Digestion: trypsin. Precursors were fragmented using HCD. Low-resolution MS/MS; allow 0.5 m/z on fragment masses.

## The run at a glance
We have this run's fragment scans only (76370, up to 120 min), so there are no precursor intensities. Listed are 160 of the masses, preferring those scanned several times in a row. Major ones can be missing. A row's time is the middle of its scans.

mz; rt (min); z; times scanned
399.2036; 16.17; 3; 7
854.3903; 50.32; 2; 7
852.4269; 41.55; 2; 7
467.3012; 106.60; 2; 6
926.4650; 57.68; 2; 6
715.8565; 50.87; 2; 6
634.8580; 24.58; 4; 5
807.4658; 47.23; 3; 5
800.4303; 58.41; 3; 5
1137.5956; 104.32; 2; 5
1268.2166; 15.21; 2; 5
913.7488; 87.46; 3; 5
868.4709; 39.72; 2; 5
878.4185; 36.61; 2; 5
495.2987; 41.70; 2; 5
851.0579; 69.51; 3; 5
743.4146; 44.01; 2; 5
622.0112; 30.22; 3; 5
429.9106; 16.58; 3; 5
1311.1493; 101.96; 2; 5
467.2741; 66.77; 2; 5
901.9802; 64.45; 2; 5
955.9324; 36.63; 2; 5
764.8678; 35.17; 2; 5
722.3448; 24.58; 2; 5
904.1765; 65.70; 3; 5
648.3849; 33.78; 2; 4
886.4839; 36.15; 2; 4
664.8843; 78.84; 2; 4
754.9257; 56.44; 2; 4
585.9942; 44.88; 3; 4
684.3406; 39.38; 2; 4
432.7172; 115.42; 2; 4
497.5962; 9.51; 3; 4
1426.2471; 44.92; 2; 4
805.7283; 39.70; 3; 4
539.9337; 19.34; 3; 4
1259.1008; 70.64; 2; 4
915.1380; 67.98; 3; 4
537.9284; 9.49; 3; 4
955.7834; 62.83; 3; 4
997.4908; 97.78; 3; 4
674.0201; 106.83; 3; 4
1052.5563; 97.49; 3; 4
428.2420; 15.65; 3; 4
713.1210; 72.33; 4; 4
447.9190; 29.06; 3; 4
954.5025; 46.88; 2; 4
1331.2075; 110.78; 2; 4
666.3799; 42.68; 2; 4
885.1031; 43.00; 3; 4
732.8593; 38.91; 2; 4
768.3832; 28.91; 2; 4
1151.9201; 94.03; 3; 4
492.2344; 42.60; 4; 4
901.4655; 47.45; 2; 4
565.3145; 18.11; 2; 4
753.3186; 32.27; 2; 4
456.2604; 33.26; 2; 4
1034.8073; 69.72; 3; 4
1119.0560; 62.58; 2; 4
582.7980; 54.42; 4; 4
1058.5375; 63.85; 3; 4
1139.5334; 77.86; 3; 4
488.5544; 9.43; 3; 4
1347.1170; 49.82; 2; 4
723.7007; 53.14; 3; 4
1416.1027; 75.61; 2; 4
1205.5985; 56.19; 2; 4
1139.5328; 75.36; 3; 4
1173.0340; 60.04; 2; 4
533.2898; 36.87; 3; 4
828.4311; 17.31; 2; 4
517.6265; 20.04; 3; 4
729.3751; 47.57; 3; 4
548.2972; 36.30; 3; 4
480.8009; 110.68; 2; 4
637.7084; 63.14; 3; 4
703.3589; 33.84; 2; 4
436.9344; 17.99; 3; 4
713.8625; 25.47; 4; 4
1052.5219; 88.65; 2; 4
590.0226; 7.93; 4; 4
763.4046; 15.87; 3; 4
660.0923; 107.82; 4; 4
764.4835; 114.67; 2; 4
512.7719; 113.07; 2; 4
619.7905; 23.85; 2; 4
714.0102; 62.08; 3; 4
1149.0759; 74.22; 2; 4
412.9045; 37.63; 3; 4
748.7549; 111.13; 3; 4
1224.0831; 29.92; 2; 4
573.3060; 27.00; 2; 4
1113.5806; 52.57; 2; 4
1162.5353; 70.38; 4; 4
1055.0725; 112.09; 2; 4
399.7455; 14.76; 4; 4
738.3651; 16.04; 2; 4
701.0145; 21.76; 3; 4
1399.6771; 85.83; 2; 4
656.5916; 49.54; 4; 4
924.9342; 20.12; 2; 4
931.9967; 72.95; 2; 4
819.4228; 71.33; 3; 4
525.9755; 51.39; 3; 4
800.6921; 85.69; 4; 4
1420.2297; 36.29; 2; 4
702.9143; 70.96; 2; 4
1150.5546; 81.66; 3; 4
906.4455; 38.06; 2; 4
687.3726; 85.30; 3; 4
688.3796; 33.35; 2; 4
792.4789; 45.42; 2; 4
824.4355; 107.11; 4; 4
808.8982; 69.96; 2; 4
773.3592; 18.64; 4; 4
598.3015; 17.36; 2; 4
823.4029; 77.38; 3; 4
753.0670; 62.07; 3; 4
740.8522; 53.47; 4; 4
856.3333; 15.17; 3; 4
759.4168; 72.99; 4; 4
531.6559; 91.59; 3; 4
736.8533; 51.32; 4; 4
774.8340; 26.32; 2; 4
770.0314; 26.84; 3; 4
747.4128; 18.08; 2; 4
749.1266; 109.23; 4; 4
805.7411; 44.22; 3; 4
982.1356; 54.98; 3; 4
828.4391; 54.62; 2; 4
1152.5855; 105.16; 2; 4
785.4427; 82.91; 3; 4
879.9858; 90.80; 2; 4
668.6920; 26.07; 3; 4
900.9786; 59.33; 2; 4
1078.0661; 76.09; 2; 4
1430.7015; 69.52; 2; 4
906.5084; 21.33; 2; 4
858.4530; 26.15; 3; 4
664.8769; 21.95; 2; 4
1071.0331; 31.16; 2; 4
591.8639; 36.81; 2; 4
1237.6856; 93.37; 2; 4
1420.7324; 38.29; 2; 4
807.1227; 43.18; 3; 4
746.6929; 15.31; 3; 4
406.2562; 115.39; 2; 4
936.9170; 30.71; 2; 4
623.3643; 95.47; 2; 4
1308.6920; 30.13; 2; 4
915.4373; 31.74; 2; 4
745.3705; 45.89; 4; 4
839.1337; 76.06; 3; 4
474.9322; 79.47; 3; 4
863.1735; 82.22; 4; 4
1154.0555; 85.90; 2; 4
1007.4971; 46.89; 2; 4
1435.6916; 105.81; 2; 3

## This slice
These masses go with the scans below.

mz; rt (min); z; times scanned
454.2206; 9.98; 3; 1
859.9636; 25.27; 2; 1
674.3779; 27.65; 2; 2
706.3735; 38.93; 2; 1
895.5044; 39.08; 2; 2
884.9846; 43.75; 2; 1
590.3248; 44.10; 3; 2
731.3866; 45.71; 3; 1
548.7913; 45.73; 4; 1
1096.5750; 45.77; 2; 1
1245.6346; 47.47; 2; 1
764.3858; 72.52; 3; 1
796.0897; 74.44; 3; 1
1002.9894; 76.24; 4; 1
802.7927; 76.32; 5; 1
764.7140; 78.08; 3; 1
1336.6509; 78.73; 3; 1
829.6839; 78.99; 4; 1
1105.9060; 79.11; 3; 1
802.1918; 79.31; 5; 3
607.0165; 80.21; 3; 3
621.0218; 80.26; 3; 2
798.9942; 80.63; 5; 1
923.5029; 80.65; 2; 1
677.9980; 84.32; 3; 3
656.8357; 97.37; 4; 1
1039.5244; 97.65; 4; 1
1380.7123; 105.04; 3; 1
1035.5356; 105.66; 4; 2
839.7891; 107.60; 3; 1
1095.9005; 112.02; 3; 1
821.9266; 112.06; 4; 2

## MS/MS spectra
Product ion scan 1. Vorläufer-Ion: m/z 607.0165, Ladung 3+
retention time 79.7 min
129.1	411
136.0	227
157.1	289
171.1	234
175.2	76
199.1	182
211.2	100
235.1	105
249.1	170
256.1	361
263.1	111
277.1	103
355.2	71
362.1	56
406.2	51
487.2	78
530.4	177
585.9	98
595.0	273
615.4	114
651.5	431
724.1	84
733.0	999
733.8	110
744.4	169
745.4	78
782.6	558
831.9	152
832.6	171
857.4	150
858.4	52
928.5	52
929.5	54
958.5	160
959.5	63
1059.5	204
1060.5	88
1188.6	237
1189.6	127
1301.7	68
Peak assignments: 175.2 y1; 487.2 y4; 615.4 y5; 744.4 y6; 857.4 y7; 958.5 y8; 1059.5 y9; 530.4 y9²⁺; 1188.6 y10; 595.0 y10²⁺; 1301.7 y11; 651.5 y11²⁺; 733.0 y12²⁺; 782.6 y13²⁺; 831.9 y14²⁺; 157.1 b2; 256.1 b3; 355.2 b4; 585.9 y10-H2O²⁺; 724.1 y12-H2O²⁺; 129.1 a2; 136.0 imm. Y; 745.4 y6 isotope; 858.4 y7 isotope; 959.5 y8 isotope; 1060.5 y9 isotope; 1189.6 y10 isotope
Candidates, best first:
- GVVVYLETTIEKQLAR (0.99)

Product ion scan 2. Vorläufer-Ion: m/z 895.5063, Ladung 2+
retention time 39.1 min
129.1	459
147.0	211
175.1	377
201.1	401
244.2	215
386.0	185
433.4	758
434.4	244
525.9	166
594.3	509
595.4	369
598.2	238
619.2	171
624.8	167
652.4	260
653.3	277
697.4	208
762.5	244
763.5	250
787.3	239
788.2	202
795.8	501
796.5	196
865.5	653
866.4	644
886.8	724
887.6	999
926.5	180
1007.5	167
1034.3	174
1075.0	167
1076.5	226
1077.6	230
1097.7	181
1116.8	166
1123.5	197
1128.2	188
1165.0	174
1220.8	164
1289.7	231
Peak assignments: 175.1 y1; 595.4 y5; 652.4 y6; 865.5 y8; 433.4 y8²⁺; 653.3 y12²⁺; 795.8 y15²⁺; 201.1 b2; 598.2 b6; 697.4 b7; 1076.5 y10-NH3; 886.8 prec-H2O²⁺
Candidates, best first:
- AEGQVLVLDGRGHLLGR (0.99)

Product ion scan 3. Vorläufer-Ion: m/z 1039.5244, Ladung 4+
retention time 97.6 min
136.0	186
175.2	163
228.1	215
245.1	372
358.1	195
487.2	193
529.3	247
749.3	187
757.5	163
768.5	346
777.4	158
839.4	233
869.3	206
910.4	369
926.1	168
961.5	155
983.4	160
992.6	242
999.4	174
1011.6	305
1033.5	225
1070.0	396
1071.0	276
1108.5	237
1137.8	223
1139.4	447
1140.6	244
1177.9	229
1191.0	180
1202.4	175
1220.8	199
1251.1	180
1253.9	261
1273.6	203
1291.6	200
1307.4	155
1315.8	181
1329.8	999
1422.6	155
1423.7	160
Peak assignments: 175.2 y1; 768.5 y7; 839.4 y8; 910.4 y9; 1011.6 y10; 1140.6 y11; 1253.9 y12; 1423.7 y26²⁺; 1422.6 b12; 1329.8 b23²⁺; 1291.6 b11-H2O; 1070.0 b18-H2O²⁺; 136.0 imm. Y
Candidates, best first:
- SLADIQQRYPHLPYQFQASEN[Deamidated]GLPM[Oxidation]IETAAGLLNPVR (0.45)
- SLADIQQ[Deamidated]RYPHLPYQFQASENGLPM[Oxidation]IETAAGLLNPVR (0.10)
- SLADIQ[Deamidated]QRYPHLPYQFQASENGLPM[Oxidation]IETAAGLLNPVR (0.10)
- SLADIQQRYPHLPYQFQ[Deamidated]ASENGLPM[Oxidation]IETAAGLLNPVR (0.10)

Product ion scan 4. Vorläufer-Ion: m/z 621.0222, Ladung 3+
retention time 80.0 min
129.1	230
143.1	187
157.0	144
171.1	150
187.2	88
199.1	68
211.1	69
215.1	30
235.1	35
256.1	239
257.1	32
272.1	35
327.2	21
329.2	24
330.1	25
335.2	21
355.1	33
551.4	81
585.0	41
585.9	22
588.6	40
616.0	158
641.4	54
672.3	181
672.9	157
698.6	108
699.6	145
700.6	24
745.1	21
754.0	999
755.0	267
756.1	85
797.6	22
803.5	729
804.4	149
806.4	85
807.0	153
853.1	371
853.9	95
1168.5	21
Peak assignments: none made
Candidates, best first: none found

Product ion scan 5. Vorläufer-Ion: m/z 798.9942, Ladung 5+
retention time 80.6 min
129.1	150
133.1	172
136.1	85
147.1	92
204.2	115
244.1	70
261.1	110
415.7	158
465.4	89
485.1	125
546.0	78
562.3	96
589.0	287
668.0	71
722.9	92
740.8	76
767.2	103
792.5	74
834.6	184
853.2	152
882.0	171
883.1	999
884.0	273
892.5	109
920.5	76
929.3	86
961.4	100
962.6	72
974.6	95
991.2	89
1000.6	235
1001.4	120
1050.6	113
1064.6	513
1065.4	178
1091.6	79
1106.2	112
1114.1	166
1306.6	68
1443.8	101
Peak assignments: 147.1 y1; 204.2 y2; 562.3 y6; 740.8 y14²⁺; 834.6 y16²⁺; 883.1 y17²⁺; 415.7 b6²⁺; 465.4 b7²⁺; 1306.6 b10; 1443.8 b11; 892.5 b14²⁺; 1000.6 b16²⁺; 1064.6 b17²⁺; 1114.1 b18²⁺; 129.1 y1-H2O; 136.1 imm. Y
Candidates, best first:
- MRHYEIVFMVHPDQSEQVPGMIERYTAAITGAEGK (0.90)

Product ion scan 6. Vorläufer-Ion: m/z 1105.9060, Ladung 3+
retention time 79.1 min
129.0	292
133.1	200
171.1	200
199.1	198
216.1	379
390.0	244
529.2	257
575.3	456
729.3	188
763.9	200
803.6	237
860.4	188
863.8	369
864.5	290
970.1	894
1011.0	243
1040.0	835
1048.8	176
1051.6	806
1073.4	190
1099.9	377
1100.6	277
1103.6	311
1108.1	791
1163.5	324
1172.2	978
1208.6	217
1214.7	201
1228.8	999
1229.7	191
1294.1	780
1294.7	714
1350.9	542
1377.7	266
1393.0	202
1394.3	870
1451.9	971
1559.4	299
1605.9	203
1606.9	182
Peak assignments: 575.3 y5; 803.6 y7; 763.9 y13²⁺; 863.8 y15²⁺; 970.1 y17²⁺; 1051.6 y18²⁺; 1108.1 y19²⁺; 1172.2 y20²⁺; 1228.8 y21²⁺; 1294.1 y22²⁺; 1350.9 y23²⁺; 1394.3 y24²⁺; 1451.9 y25²⁺; 1011.0 y26³⁺; 1559.4 y27²⁺; 1040.0 y27³⁺; 199.1 b2; 529.2 b5; 729.3 b7; 860.4 b8; 1214.7 b11; 1377.7 b12; 171.1 a2; 1099.9 prec-H2O³⁺
Candidates, best first:
- VVSKDSLMLQLYPDAELRESHTIDVLMGR (0.99)

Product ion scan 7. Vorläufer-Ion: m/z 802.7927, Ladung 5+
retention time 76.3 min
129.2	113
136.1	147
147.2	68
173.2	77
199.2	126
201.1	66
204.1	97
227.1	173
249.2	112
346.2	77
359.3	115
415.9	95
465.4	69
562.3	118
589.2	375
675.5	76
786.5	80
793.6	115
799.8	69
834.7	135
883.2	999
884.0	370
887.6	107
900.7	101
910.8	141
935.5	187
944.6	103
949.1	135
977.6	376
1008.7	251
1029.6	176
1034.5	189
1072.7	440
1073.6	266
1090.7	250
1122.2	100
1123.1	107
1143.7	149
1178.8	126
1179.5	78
Peak assignments: 147.2 y1; 204.1 y2; 562.3 y6; 675.5 y7; 834.7 y16²⁺; 883.2 y17²⁺; 589.2 y17³⁺; 359.3 b5²⁺; 415.9 b6²⁺; 465.4 b7²⁺; 900.7 b14²⁺; 1008.7 b16²⁺; 1072.7 b17²⁺; 1122.2 b18²⁺; 799.8 b20³⁺; 129.2 y1-H2O; 136.1 imm. Y
Candidates, best first:
- MRHYEIVFM[Oxidation]VHPDQSEQVPGMIERYTAAITGAEGK with an M+3 precursor (0.75)
- M[Oxidation]RHYEIVFMVHPDQSEQVPGMIERYTAAITGAEGK with an M+3 precursor (0.10)

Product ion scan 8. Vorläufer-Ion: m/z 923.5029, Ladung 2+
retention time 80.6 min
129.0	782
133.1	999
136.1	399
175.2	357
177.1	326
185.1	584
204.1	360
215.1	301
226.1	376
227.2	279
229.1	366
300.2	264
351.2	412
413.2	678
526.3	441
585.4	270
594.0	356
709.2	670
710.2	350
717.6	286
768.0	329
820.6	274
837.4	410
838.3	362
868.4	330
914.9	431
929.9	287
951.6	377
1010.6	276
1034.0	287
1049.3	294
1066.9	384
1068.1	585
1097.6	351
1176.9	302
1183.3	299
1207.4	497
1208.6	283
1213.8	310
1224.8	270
Peak assignments: 204.1 y2; 351.2 y3; 709.2 y7; 837.4 y8; 1207.4 y11; 717.6 y13²⁺; 185.1 b2; 413.2 b4; 526.3 b5; 129.0 y1-H2O; 710.2 y7 isotope; 1208.6 y11 isotope
Candidates, best first:
- LALDLLEQIKN[Deamidated]GADFGK (0.98)

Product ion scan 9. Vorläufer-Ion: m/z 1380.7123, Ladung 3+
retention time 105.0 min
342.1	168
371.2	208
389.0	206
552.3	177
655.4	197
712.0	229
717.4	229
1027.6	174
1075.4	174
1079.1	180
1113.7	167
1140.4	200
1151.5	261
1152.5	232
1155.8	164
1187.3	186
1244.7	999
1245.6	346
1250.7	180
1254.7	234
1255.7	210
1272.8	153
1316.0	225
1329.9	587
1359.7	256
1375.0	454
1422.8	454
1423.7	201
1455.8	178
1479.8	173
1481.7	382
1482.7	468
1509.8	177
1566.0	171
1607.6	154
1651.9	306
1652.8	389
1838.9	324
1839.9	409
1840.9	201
Peak assignments: 371.2 y3; 1140.4 y11; 1481.7 y14; 1651.9 y16; 1027.6 y20²⁺; 1359.7 y25²⁺; 1075.4 b9; 655.4 b11²⁺; 1422.8 b12; 712.0 b12²⁺; 1079.1 b18²⁺; 1187.3 b20²⁺; 1244.7 b21²⁺; 1329.9 b23²⁺; 1113.7 b19-H2O²⁺; 1423.7 b12 isotope; 1652.8 y16 isotope
Candidates, best first:
- SLADIQQRYPHLPYQFQASEN[Deamidated]GLPMIETAAGLLNPVR with an M+1 precursor (0.85)
- SLADIQQRYPHLPYQFQASENGLPMIETAAGLLNPVR with an M+2 precursor (0.05)

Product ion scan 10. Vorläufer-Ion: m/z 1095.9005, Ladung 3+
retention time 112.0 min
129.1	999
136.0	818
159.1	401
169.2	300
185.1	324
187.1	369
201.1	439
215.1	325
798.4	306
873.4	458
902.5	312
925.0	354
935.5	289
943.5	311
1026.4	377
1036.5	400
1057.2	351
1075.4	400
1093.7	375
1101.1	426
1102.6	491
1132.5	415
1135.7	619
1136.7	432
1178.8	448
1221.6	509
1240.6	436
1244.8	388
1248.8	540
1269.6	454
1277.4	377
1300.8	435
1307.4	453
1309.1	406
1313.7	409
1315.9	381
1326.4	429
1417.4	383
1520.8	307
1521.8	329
Peak assignments: 1135.7 y10; 1248.8 y11; 1520.8 y14; 902.5 b7; 1102.6 b9; 1075.4 b19²⁺; 129.1 y1-H2O; 159.1 imm. W; 1136.7 y10 isotope; 1521.8 y14 isotope
Candidates, best first:
- GLWEFRLAEGEEFTVGQSISVELFADVKK with an M+1 precursor (0.85)

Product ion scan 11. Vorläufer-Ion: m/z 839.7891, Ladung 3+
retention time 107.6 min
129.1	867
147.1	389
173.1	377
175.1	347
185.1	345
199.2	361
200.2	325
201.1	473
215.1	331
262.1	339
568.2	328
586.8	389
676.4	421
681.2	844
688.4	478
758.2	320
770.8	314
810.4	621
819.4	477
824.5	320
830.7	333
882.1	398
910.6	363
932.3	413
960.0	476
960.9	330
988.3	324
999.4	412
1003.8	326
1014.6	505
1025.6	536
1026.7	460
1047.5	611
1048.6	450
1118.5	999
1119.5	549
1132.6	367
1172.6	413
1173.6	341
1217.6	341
Peak assignments: 175.1 y1; 262.1 y2; 688.4 y6; 819.4 y7; 932.3 y8; 1047.5 y9; 1118.5 y10; 1217.6 y11; 568.2 b6; 681.2 b7; 810.4 b8; 1025.6 b10; 586.8 b11²⁺; 129.1 a1; 1172.6 b11 or b22²⁺; 1048.6 y9 isotope; 1119.5 y10 isotope
Candidates, best first:
- RGAAVIIESQFQVADLMVDLVSR (0.99)

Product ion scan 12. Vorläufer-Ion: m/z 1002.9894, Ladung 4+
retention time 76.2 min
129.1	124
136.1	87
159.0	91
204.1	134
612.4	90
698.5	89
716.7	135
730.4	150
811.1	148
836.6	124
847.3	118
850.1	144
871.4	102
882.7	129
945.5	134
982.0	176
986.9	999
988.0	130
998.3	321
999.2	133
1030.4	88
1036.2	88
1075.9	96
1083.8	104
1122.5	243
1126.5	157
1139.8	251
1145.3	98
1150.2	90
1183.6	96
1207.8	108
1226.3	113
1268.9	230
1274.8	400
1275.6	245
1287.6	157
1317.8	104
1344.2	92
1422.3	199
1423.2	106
Peak assignments: 204.1 y2; 1226.3 y23²⁺; 1274.8 y24²⁺; 945.5 b7; 612.4 b9²⁺; 730.4 b11²⁺; 836.6 b13²⁺; 1268.9 b33³⁺; 129.1 y1-H2O; 1287.6 y34³⁺ or b34³⁺; 998.3 prec-H2O⁴⁺; 136.1 imm. Y
Candidates, best first:
- M[Oxidation]RHYEIVFMVHPDQSEQVPGMIERYTAAITGAEGK with an M+2 precursor (0.80)
- MRHYEIVFM[Oxidation]VHPDQSEQVPGMIERYTAAITGAEGK with an M+2 precursor (0.10)

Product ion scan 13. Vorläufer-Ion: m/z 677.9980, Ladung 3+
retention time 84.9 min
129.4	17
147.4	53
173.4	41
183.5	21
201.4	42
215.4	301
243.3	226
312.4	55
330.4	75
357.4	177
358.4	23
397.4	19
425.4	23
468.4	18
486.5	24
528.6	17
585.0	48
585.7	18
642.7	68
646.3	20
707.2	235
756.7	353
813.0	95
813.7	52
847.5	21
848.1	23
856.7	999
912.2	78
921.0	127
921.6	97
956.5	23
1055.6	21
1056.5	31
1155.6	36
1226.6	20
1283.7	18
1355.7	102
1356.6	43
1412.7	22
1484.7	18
Peak assignments: 147.4 y1; 215.4 b2; 312.4 b3; 468.4 b4; 1056.5 b9; 707.2 b12²⁺; 856.7 b15²⁺; 201.4 y2-NH3
Candidates, best first:
- VDPRSPQEM[Oxidation]IDEAVQTAK with an M+2 precursor (0.50)
- VDPRSPQEM[Oxidation]IDEAVQ[Deamidated]TAK with an M+1 precursor (0.40)

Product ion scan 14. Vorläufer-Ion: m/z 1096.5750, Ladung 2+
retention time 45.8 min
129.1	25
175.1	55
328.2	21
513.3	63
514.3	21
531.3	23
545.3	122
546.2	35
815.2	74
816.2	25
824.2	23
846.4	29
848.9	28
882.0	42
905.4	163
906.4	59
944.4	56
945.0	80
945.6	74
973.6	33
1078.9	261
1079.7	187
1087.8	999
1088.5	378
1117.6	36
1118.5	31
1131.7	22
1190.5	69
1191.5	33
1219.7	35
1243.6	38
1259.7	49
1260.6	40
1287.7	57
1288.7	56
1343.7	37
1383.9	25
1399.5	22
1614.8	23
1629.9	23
Peak assignments: 175.1 y1; 545.3 y5; 846.4 y8; 1117.6 y10; 1287.7 y12; 905.4 b8; 1190.5 b11; 944.4 b9-H2O; 1629.9 b15-H2O; 1087.8 prec-H2O²⁺; 1088.5 prec-NH3²⁺; 546.2 y5 isotope; 906.4 b8 isotope; 1118.5 y10 isotope; 1191.5 b11 isotope; 1288.7 y12 isotope
Candidates, best first:
- NLRGVSYDGLDRSVDVAISR (0.90)

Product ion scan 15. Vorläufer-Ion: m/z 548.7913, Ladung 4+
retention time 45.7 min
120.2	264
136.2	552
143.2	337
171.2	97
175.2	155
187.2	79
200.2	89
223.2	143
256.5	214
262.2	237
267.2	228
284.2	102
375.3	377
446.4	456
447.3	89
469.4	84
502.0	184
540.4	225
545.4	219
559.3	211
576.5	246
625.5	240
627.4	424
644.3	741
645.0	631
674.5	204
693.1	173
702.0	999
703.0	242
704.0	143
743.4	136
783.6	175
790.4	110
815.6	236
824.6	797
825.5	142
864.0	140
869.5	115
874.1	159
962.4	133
Peak assignments: 175.2 y1; 262.2 y2; 375.3 y3; 446.4 y4; 545.4 y5; 502.0 y9²⁺; 559.3 y10²⁺; 644.3 y12²⁺; 702.0 y13²⁺; 783.6 y14²⁺; 540.4 b5; 627.4 b6; 790.4 b7; 962.4 b9; 824.6 b15²⁺; 874.1 b16²⁺; 815.6 b15-H2O²⁺; 200.2 a2; 136.2 imm. Y; 447.3 y4 isotope
Candidates, best first:
- NLRGVSYDGLDRSVDVAISR (0.99)

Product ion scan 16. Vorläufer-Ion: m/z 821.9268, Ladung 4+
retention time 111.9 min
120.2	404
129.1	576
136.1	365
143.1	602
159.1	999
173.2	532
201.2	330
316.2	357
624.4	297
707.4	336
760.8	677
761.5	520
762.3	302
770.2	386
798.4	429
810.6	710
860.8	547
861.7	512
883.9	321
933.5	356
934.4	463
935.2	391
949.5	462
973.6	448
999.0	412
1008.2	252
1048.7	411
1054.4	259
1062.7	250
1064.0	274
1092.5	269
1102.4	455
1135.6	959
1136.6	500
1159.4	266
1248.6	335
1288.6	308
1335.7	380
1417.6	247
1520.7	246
Peak assignments: 707.4 y6; 949.5 y8; 1048.7 y9; 1135.6 y10; 1335.7 y12; 1520.7 y14; 760.8 y14²⁺; 810.6 y15²⁺; 860.8 y16²⁺; 934.4 y17²⁺; 999.0 y18²⁺; 1064.0 y19²⁺; 1092.5 y20²⁺; 973.6 b8; 1102.4 b9; 1159.4 b10; 1288.6 b11; 1417.6 b12; 129.1 y1-H2O; 1054.4 y19-H2O²⁺; 143.1 a2; 1248.6 y11 or y23²⁺; 120.2 imm. F; 159.1 imm. W; 1136.6 y10 isotope
Candidates, best first:
- GLWEFRLAEGEEFTVGQSISVELFADVKK (0.99)

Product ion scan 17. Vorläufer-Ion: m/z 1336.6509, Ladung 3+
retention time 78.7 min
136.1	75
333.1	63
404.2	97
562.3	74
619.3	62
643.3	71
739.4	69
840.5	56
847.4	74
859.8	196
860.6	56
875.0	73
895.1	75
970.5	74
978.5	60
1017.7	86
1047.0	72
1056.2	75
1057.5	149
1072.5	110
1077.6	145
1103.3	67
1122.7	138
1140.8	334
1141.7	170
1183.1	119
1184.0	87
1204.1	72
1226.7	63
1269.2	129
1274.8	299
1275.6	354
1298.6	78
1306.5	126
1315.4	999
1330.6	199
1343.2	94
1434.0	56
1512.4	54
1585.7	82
Peak assignments: 333.1 y3; 404.2 y4; 562.3 y6; 619.3 y12²⁺; 1274.8 y24²⁺; 1343.2 y25²⁺; 1072.5 b17²⁺; 1183.1 b30³⁺; 1330.6 prec-H2O³⁺; 136.1 imm. Y
Candidates, best first:
- M[Oxidation]RHYEIVFMVHPDQSEQVPGMIERYTAAITGAEGK with an M+1 precursor (0.35)
- MRHYEIVFM[Oxidation]VHPDQSEQVPGMIERYTAAITGAEGK with an M+1 precursor (0.20)

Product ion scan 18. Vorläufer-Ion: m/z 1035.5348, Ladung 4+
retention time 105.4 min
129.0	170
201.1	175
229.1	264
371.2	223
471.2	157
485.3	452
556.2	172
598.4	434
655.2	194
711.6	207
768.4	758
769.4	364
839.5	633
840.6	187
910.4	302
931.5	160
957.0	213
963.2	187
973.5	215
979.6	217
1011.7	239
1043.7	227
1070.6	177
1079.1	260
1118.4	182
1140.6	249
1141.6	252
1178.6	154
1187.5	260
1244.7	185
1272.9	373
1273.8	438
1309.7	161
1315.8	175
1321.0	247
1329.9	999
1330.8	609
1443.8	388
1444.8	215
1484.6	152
Peak assignments: 371.2 y3; 485.3 y4; 598.4 y5; 711.6 y6; 768.4 y7; 839.5 y8; 910.4 y9; 1011.7 y10; 1140.6 y11; 1484.6 y27²⁺; 201.1 b2; 1309.7 b11; 655.2 b11²⁺; 979.6 b16²⁺; 1079.1 b18²⁺; 1187.5 b20²⁺; 1244.7 b21²⁺; 1272.9 b22²⁺; 1329.9 b23²⁺; 1443.8 b25²⁺; 1043.7 b17²⁺ or b27³⁺; 1178.6 b20-NH3²⁺ or b20-H2O²⁺; 769.4 y7 isotope; 840.6 y8 isotope
Candidates, best first:
- SLADIQQRYPHLPYQFQASEN[Deamidated]GLPMIETAAGLLNPVR (0.80)
- SLADIQQRYPHLPYQFQASENGLPMIETAAGLLNPVR with an M+1 precursor (0.10)

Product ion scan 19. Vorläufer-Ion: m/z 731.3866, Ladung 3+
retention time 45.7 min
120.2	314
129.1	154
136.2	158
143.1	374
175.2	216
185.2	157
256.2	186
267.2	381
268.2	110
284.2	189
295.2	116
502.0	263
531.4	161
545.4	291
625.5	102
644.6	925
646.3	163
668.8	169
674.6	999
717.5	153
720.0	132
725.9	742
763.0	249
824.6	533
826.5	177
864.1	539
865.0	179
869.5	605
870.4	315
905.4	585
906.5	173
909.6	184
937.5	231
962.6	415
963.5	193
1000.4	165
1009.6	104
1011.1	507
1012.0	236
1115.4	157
Same neutral mass as scan 15, at another charge and at about the same time. The peaks in common include that scan's b9, b15²⁺, y1, y5, y9²⁺ and y12²⁺.
Peak assignments: 175.2 y1; 545.4 y5; 502.0 y9²⁺; 644.6 y12²⁺; 962.6 b9; 717.5 b13²⁺; 824.6 b15²⁺; 909.6 b17²⁺; 1009.6 b19²⁺; 905.4 b8 or y17²⁺; 136.2 imm. Y; 963.5 b9 isotope
Candidates, best first:
- NLRGVSYDGLDRSVDVAISR (0.90)

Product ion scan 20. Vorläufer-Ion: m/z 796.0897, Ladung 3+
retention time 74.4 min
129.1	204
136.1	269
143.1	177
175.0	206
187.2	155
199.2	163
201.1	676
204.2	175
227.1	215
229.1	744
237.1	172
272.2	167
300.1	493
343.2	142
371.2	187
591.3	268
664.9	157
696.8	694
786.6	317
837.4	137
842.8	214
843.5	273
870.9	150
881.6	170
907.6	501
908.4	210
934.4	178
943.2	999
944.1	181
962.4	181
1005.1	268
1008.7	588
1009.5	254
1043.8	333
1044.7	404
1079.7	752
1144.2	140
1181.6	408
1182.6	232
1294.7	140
Peak assignments: 204.2 y2; 1181.6 y11; 591.3 y11²⁺; 1294.7 y12; 786.6 y14²⁺; 842.8 y15²⁺; 907.6 y16²⁺; 943.2 y17²⁺; 1008.7 y18²⁺; 1043.8 y19²⁺; 696.8 y19³⁺; 1079.7 y20²⁺; 1144.2 y21²⁺; 229.1 b2; 300.1 b3; 371.2 b4; 129.1 y1-H2O; 187.2 y2-NH3; 201.1 a2; 272.2 a3; 343.2 a4; 136.1 imm. Y; 1182.6 y11 isotope
Candidates, best first:
- VEAAMAELNYIPNRVAQQLAGK (0.99)

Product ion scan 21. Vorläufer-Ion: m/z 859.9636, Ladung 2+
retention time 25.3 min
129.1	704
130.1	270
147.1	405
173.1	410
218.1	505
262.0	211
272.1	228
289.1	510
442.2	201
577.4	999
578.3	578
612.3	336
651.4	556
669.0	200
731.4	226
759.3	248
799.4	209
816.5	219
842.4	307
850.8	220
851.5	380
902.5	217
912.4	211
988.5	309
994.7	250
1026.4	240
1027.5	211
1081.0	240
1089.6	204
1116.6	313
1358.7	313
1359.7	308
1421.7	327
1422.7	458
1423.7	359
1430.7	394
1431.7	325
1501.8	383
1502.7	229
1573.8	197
Peak assignments: 147.1 y1; 218.1 y2; 289.1 y3; 816.5 y16²⁺; 442.2 b4; 612.3 b6; 759.3 b7; 988.5 b9; 1116.6 b11; 651.4 b13²⁺; 1430.7 b14; 1501.8 b15; 129.1 y1-H2O; 272.1 y3-NH3; 842.4 b8-H2O; 731.4 y8 or a7; 850.8 prec-H2O²⁺; 1431.7 b14 isotope; 1502.7 b15 isotope
Candidates, best first:
- SVRVAVFTQGANAEAAK (0.99)

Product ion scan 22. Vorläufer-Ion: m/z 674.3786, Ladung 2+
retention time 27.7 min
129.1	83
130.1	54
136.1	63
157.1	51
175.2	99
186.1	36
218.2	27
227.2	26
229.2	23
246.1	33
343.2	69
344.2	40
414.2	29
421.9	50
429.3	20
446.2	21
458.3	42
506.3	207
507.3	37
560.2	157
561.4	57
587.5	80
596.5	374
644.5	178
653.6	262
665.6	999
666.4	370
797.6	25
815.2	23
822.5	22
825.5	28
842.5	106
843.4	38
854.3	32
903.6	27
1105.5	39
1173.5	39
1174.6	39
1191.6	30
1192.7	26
Peak assignments: 175.2 y1; 246.1 y2; 458.3 y4; 842.5 y7; 421.9 y7²⁺; 1191.6 y10; 596.5 y10²⁺; 506.3 b4; 157.1 y1-H2O; 229.2 y2-NH3; 825.5 y7-NH3; 1174.6 y10-NH3; 227.2 b2-NH3; 129.1 a1; 665.6 prec-H2O²⁺; 666.4 prec-NH3²⁺; 507.3 b4 isotope; 843.4 y7 isotope; 1192.7 y10 isotope
Candidates, best first:
- RSFDVREVIAR (0.99)

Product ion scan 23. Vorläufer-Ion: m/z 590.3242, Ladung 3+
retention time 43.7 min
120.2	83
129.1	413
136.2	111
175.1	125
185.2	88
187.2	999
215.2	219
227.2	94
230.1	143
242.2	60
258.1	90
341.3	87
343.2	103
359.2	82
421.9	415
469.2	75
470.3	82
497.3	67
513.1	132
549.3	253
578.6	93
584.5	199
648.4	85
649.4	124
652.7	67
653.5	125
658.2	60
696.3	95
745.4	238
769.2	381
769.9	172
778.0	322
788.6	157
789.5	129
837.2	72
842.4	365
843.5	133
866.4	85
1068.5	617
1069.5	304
Peak assignments: 175.1 y1; 549.3 y4; 648.4 y5; 745.4 y6; 842.4 y7; 421.9 y7²⁺; 1068.5 y9; 649.4 y11²⁺; 778.0 y13²⁺; 215.2 b2; 343.2 b3; 187.2 a2; 513.1 b9²⁺ or y13-H2O³⁺; 584.5 prec-H2O³⁺; 120.2 imm. F; 843.5 y7 isotope; 1069.5 y9 isotope
Candidates, best first:
- TLQETKPEPPVNFLR (0.99)

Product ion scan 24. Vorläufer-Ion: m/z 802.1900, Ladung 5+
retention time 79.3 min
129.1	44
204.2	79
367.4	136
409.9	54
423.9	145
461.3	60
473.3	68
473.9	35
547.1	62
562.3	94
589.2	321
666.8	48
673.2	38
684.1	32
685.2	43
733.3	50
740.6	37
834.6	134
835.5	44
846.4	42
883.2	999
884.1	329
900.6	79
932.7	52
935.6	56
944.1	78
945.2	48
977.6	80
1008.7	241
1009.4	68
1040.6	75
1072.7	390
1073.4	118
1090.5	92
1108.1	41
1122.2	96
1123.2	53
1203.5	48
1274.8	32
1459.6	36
Against scan 5, the neutral mass is about 15.98 Da heavier. Recurring here: that scan's y2, y6, y14²⁺, y16²⁺ and y17²⁺. Moved by the same mass, divided by the ion's charge: scan 5's b6²⁺ to 423.9, b7²⁺ to 473.3, b11 to 1459.6, b16²⁺ to 1008.7, b17²⁺ to 1072.7.
Peak assignments: 204.2 y2; 461.3 y5; 562.3 y6; 684.1 y13²⁺; 740.6 y14²⁺; 834.6 y16²⁺; 883.2 y17²⁺; 589.2 y17³⁺; 932.7 y18²⁺; 1274.8 y24²⁺; 733.3 b5; 367.4 b5²⁺; 846.4 b6; 423.9 b6²⁺; 473.3 b7²⁺; 547.1 b8²⁺; 1459.6 b11; 944.1 b15²⁺; 1008.7 b16²⁺; 1072.7 b17²⁺; 1122.2 b18²⁺; 129.1 y1-H2O
Candidates, best first:
- M[Oxidation]RHYEIVFMVHPDQSEQVPGMIERYTAAITGAEGK (0.90)

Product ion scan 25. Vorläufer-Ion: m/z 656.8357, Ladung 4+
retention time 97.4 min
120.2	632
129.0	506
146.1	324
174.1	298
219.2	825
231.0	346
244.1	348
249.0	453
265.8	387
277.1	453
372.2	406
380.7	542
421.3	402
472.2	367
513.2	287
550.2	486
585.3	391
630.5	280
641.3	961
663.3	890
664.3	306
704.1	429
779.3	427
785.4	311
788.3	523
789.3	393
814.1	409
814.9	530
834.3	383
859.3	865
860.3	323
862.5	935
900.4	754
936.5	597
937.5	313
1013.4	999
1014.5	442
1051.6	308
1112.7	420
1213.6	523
Peak assignments: 472.2 y4; 585.3 y5; 785.4 y7; 900.4 y8; 1013.4 y9; 1112.7 y10; 1213.6 y11; 513.2 b4; 641.3 b5; 788.3 b6; 859.3 b7; 129.0 y1-H2O; 120.2 imm. F; 860.3 b7 isotope; 1014.5 y9 isotope
Candidates, best first:
- LRQDQFAFEEFTVLDTVIMGHK (0.99)

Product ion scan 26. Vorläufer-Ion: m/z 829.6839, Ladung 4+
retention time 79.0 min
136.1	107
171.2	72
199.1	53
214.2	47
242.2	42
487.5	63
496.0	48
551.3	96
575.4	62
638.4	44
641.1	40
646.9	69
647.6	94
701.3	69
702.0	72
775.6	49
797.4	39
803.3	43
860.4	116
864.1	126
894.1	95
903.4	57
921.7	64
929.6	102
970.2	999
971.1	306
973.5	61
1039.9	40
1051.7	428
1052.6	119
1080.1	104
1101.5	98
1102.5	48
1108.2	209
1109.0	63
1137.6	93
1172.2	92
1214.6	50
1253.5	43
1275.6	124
Same neutral mass as scan 6, in a different charge state and at about the same time. Recurring here: that scan's y5, y7, y15²⁺, y17²⁺, y18²⁺, y19²⁺, y20²⁺ and y27³⁺.
Peak assignments: 575.4 y5; 803.3 y7; 864.1 y15²⁺; 921.7 y16²⁺; 970.2 y17²⁺; 1051.7 y18²⁺; 1108.2 y19²⁺; 1172.2 y20²⁺; 1039.9 y27³⁺; 199.1 b2; 860.4 b8; 973.5 b9; 487.5 b9²⁺; 1101.5 b10; 551.3 b10²⁺; 1214.6 b11; 214.2 y2-H2O; 171.2 a2; 136.1 imm. Y; 1102.5 b10 isotope
Candidates, best first:
- VVSKDSLMLQLYPDAELRESHTIDVLMGR (0.90)

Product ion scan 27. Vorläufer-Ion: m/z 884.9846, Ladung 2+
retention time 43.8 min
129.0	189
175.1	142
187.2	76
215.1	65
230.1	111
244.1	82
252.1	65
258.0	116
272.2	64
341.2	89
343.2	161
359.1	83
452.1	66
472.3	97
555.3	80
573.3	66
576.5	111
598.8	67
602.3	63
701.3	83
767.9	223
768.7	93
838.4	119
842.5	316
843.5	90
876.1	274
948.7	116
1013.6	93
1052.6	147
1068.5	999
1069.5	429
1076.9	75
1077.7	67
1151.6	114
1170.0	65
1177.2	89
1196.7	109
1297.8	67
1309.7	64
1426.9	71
Same neutral mass as scan 23, in a different charge state and at about the same time. The peaks in common include scan 23's b2, b3, y1, y7 and y9.
Peak assignments: 175.1 y1; 842.5 y7; 1068.5 y9; 1196.7 y10; 598.8 y10²⁺; 1297.8 y11; 1426.9 y12; 215.1 b2; 343.2 b3; 472.3 b4; 573.3 b5; 701.3 b6; 555.3 b5-H2O; 187.2 a2; 876.1 prec-H2O²⁺; 843.5 y7 isotope; 1069.5 y9 isotope
Candidates, best first:
- TLQETKPEPPVNFLR (0.99)

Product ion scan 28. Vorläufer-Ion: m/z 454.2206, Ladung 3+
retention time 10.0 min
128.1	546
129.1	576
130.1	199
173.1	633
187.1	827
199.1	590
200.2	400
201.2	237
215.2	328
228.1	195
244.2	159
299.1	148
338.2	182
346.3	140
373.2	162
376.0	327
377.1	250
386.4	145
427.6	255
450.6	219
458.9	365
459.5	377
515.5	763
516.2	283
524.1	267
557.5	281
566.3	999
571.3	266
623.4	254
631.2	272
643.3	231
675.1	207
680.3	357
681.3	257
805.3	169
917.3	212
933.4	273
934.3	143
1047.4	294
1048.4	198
Peak assignments: 515.5 y5; 643.3 y6; 199.1 b4²⁺; 631.2 b6; 933.4 b9; 516.2 b10²⁺; 129.1 y1-H2O; 934.3 b9 isotope
Candidates, best first:
- SDHGAYSQSPAIK (0.35)
- ESVGAAGGSEAGGGVR (0.15)

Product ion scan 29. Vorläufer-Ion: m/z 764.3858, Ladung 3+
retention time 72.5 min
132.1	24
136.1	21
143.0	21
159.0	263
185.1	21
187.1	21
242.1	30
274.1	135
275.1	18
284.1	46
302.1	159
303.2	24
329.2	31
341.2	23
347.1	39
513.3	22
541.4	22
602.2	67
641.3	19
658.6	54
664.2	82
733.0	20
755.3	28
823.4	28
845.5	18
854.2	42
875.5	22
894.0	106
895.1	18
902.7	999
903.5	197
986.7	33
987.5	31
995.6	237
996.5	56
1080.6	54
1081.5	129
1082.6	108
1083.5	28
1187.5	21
Peak assignments: 513.3 y4; 641.3 y5; 755.3 y6; 854.2 y14²⁺; 902.7 y15²⁺; 602.2 y15³⁺; 995.6 y16²⁺; 664.2 y16³⁺; 302.1 b2; 986.7 y16-H2O²⁺; 284.1 b2-H2O; 274.1 a2; 159.0 imm. W
Candidates, best first:
- DWWPNQLRVDLLNQHSNR (0.90)

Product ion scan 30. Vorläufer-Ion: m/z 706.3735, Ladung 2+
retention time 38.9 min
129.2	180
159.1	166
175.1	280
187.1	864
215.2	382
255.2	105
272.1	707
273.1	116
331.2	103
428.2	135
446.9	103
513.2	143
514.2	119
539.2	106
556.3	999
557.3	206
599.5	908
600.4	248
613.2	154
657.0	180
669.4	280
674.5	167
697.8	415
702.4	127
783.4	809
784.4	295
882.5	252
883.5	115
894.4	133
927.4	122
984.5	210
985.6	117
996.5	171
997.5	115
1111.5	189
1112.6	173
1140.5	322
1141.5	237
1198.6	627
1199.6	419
Peak assignments: none made
Candidates, best first: no peptide assigned

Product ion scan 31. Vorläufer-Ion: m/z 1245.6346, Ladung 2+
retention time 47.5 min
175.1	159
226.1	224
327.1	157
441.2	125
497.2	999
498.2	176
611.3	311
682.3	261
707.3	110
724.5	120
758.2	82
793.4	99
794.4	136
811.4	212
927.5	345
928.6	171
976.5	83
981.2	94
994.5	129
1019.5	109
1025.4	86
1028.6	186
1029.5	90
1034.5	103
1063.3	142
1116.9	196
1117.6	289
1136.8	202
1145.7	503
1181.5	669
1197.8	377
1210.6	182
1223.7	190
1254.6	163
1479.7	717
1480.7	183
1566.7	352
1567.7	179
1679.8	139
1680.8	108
Peak assignments: 175.1 y1; 497.2 y4; 611.3 y5; 682.3 y6; 1254.6 y11; 1479.7 y13; 1566.7 y14; 1679.8 y15; 1145.7 y21²⁺; 811.4 b8; 793.4 b8-H2O; 794.4 b8-NH3; 994.5 b10-NH3; 498.2 y4 isotope; 1480.7 y13 isotope; 1567.7 y14 isotope; 1680.8 y15 isotope
Candidates, best first:
- TVPQTNGLLSPQQSEEVANPPQR (0.90)

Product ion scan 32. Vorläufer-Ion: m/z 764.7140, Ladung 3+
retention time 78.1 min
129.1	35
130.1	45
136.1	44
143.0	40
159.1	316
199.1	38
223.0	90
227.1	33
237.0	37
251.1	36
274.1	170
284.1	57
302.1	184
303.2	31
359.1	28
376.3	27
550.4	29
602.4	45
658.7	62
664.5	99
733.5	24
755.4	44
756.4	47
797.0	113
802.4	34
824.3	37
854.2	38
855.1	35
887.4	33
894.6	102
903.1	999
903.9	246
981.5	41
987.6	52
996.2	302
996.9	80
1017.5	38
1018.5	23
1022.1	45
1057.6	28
Peak assignments: 376.3 y3; 755.4 y6; 981.5 y8; 797.0 y13²⁺; 903.1 y15²⁺; 602.4 y15³⁺; 996.2 y16²⁺; 664.5 y16³⁺; 302.1 b2; 284.1 b2-H2O; 274.1 a2; 159.1 imm. W
Candidates, best first:
- DWWPN[Deamidated]QLRVDLLNQHSNR (0.25)
- DWWPNQLR[Deamidated]VDLLNQHSNR (0.05)

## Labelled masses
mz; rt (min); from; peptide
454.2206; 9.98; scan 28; SDHGAYSQSPAIK (only a guess)
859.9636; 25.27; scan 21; SVRVAVFTQGANAEAAK
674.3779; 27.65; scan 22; RSFDVREVIAR
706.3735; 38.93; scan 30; unlabelled
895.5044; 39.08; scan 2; AEGQVLVLDGRGHLLGR
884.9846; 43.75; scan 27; TLQETKPEPPVNFLR
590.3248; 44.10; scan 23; TLQETKPEPPVNFLR
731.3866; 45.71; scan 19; NLRGVSYDGLDRSVDVAISR
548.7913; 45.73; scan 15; NLRGVSYDGLDRSVDVAISR
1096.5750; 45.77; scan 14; NLRGVSYDGLDRSVDVAISR
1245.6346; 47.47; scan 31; TVPQTNGLLSPQQSEEVANPPQR
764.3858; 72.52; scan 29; DWWPNQLRVDLLNQHSNR
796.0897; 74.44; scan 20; VEAAMAELNYIPNRVAQQLAGK
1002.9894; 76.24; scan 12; M[Oxidation]RHYEIVFMVHPDQSEQVPGMIERYTAAITGAEGK with an M+2 precursor (site uncertain)
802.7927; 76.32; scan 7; MRHYEIVFM[Oxidation]VHPDQSEQVPGMIERYTAAITGAEGK with an M+3 precursor (site uncertain)
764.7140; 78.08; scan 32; DWWPN[Deamidated]QLRVDLLNQHSNR (only a guess)
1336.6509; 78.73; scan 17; M[Oxidation]RHYEIVFMVHPDQSEQVPGMIERYTAAITGAEGK with an M+1 precursor (only a guess)
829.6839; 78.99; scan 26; VVSKDSLMLQLYPDAELRESHTIDVLMGR
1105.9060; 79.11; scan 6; VVSKDSLMLQLYPDAELRESHTIDVLMGR
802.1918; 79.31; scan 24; M[Oxidation]RHYEIVFMVHPDQSEQVPGMIERYTAAITGAEGK
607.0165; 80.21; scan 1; GVVVYLETTIEKQLAR
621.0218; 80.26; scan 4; unlabelled
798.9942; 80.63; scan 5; MRHYEIVFMVHPDQSEQVPGMIERYTAAITGAEGK
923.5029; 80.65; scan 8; LALDLLEQIKN[Deamidated]GADFGK
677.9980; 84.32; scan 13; VDPRSPQEM[Oxidation]IDEAVQTAK with an M+2 precursor (uncertain)
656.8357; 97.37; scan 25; LRQDQFAFEEFTVLDTVIMGHK
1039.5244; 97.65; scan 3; SLADIQQRYPHLPYQFQASEN[Deamidated]GLPM[Oxidation]IETAAGLLNPVR (only a guess)
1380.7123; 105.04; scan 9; SLADIQQRYPHLPYQFQASEN[Deamidated]GLPMIETAAGLLNPVR with an M+1 precursor
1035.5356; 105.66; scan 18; SLADIQQRYPHLPYQFQASEN[Deamidated]GLPMIETAAGLLNPVR (modification uncertain)
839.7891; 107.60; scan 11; RGAAVIIESQFQVADLMVDLVSR
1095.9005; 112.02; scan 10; GLWEFRLAEGEEFTVGQSISVELFADVKK with an M+1 precursor
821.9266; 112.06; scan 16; GLWEFRLAEGEEFTVGQSISVELFADVKK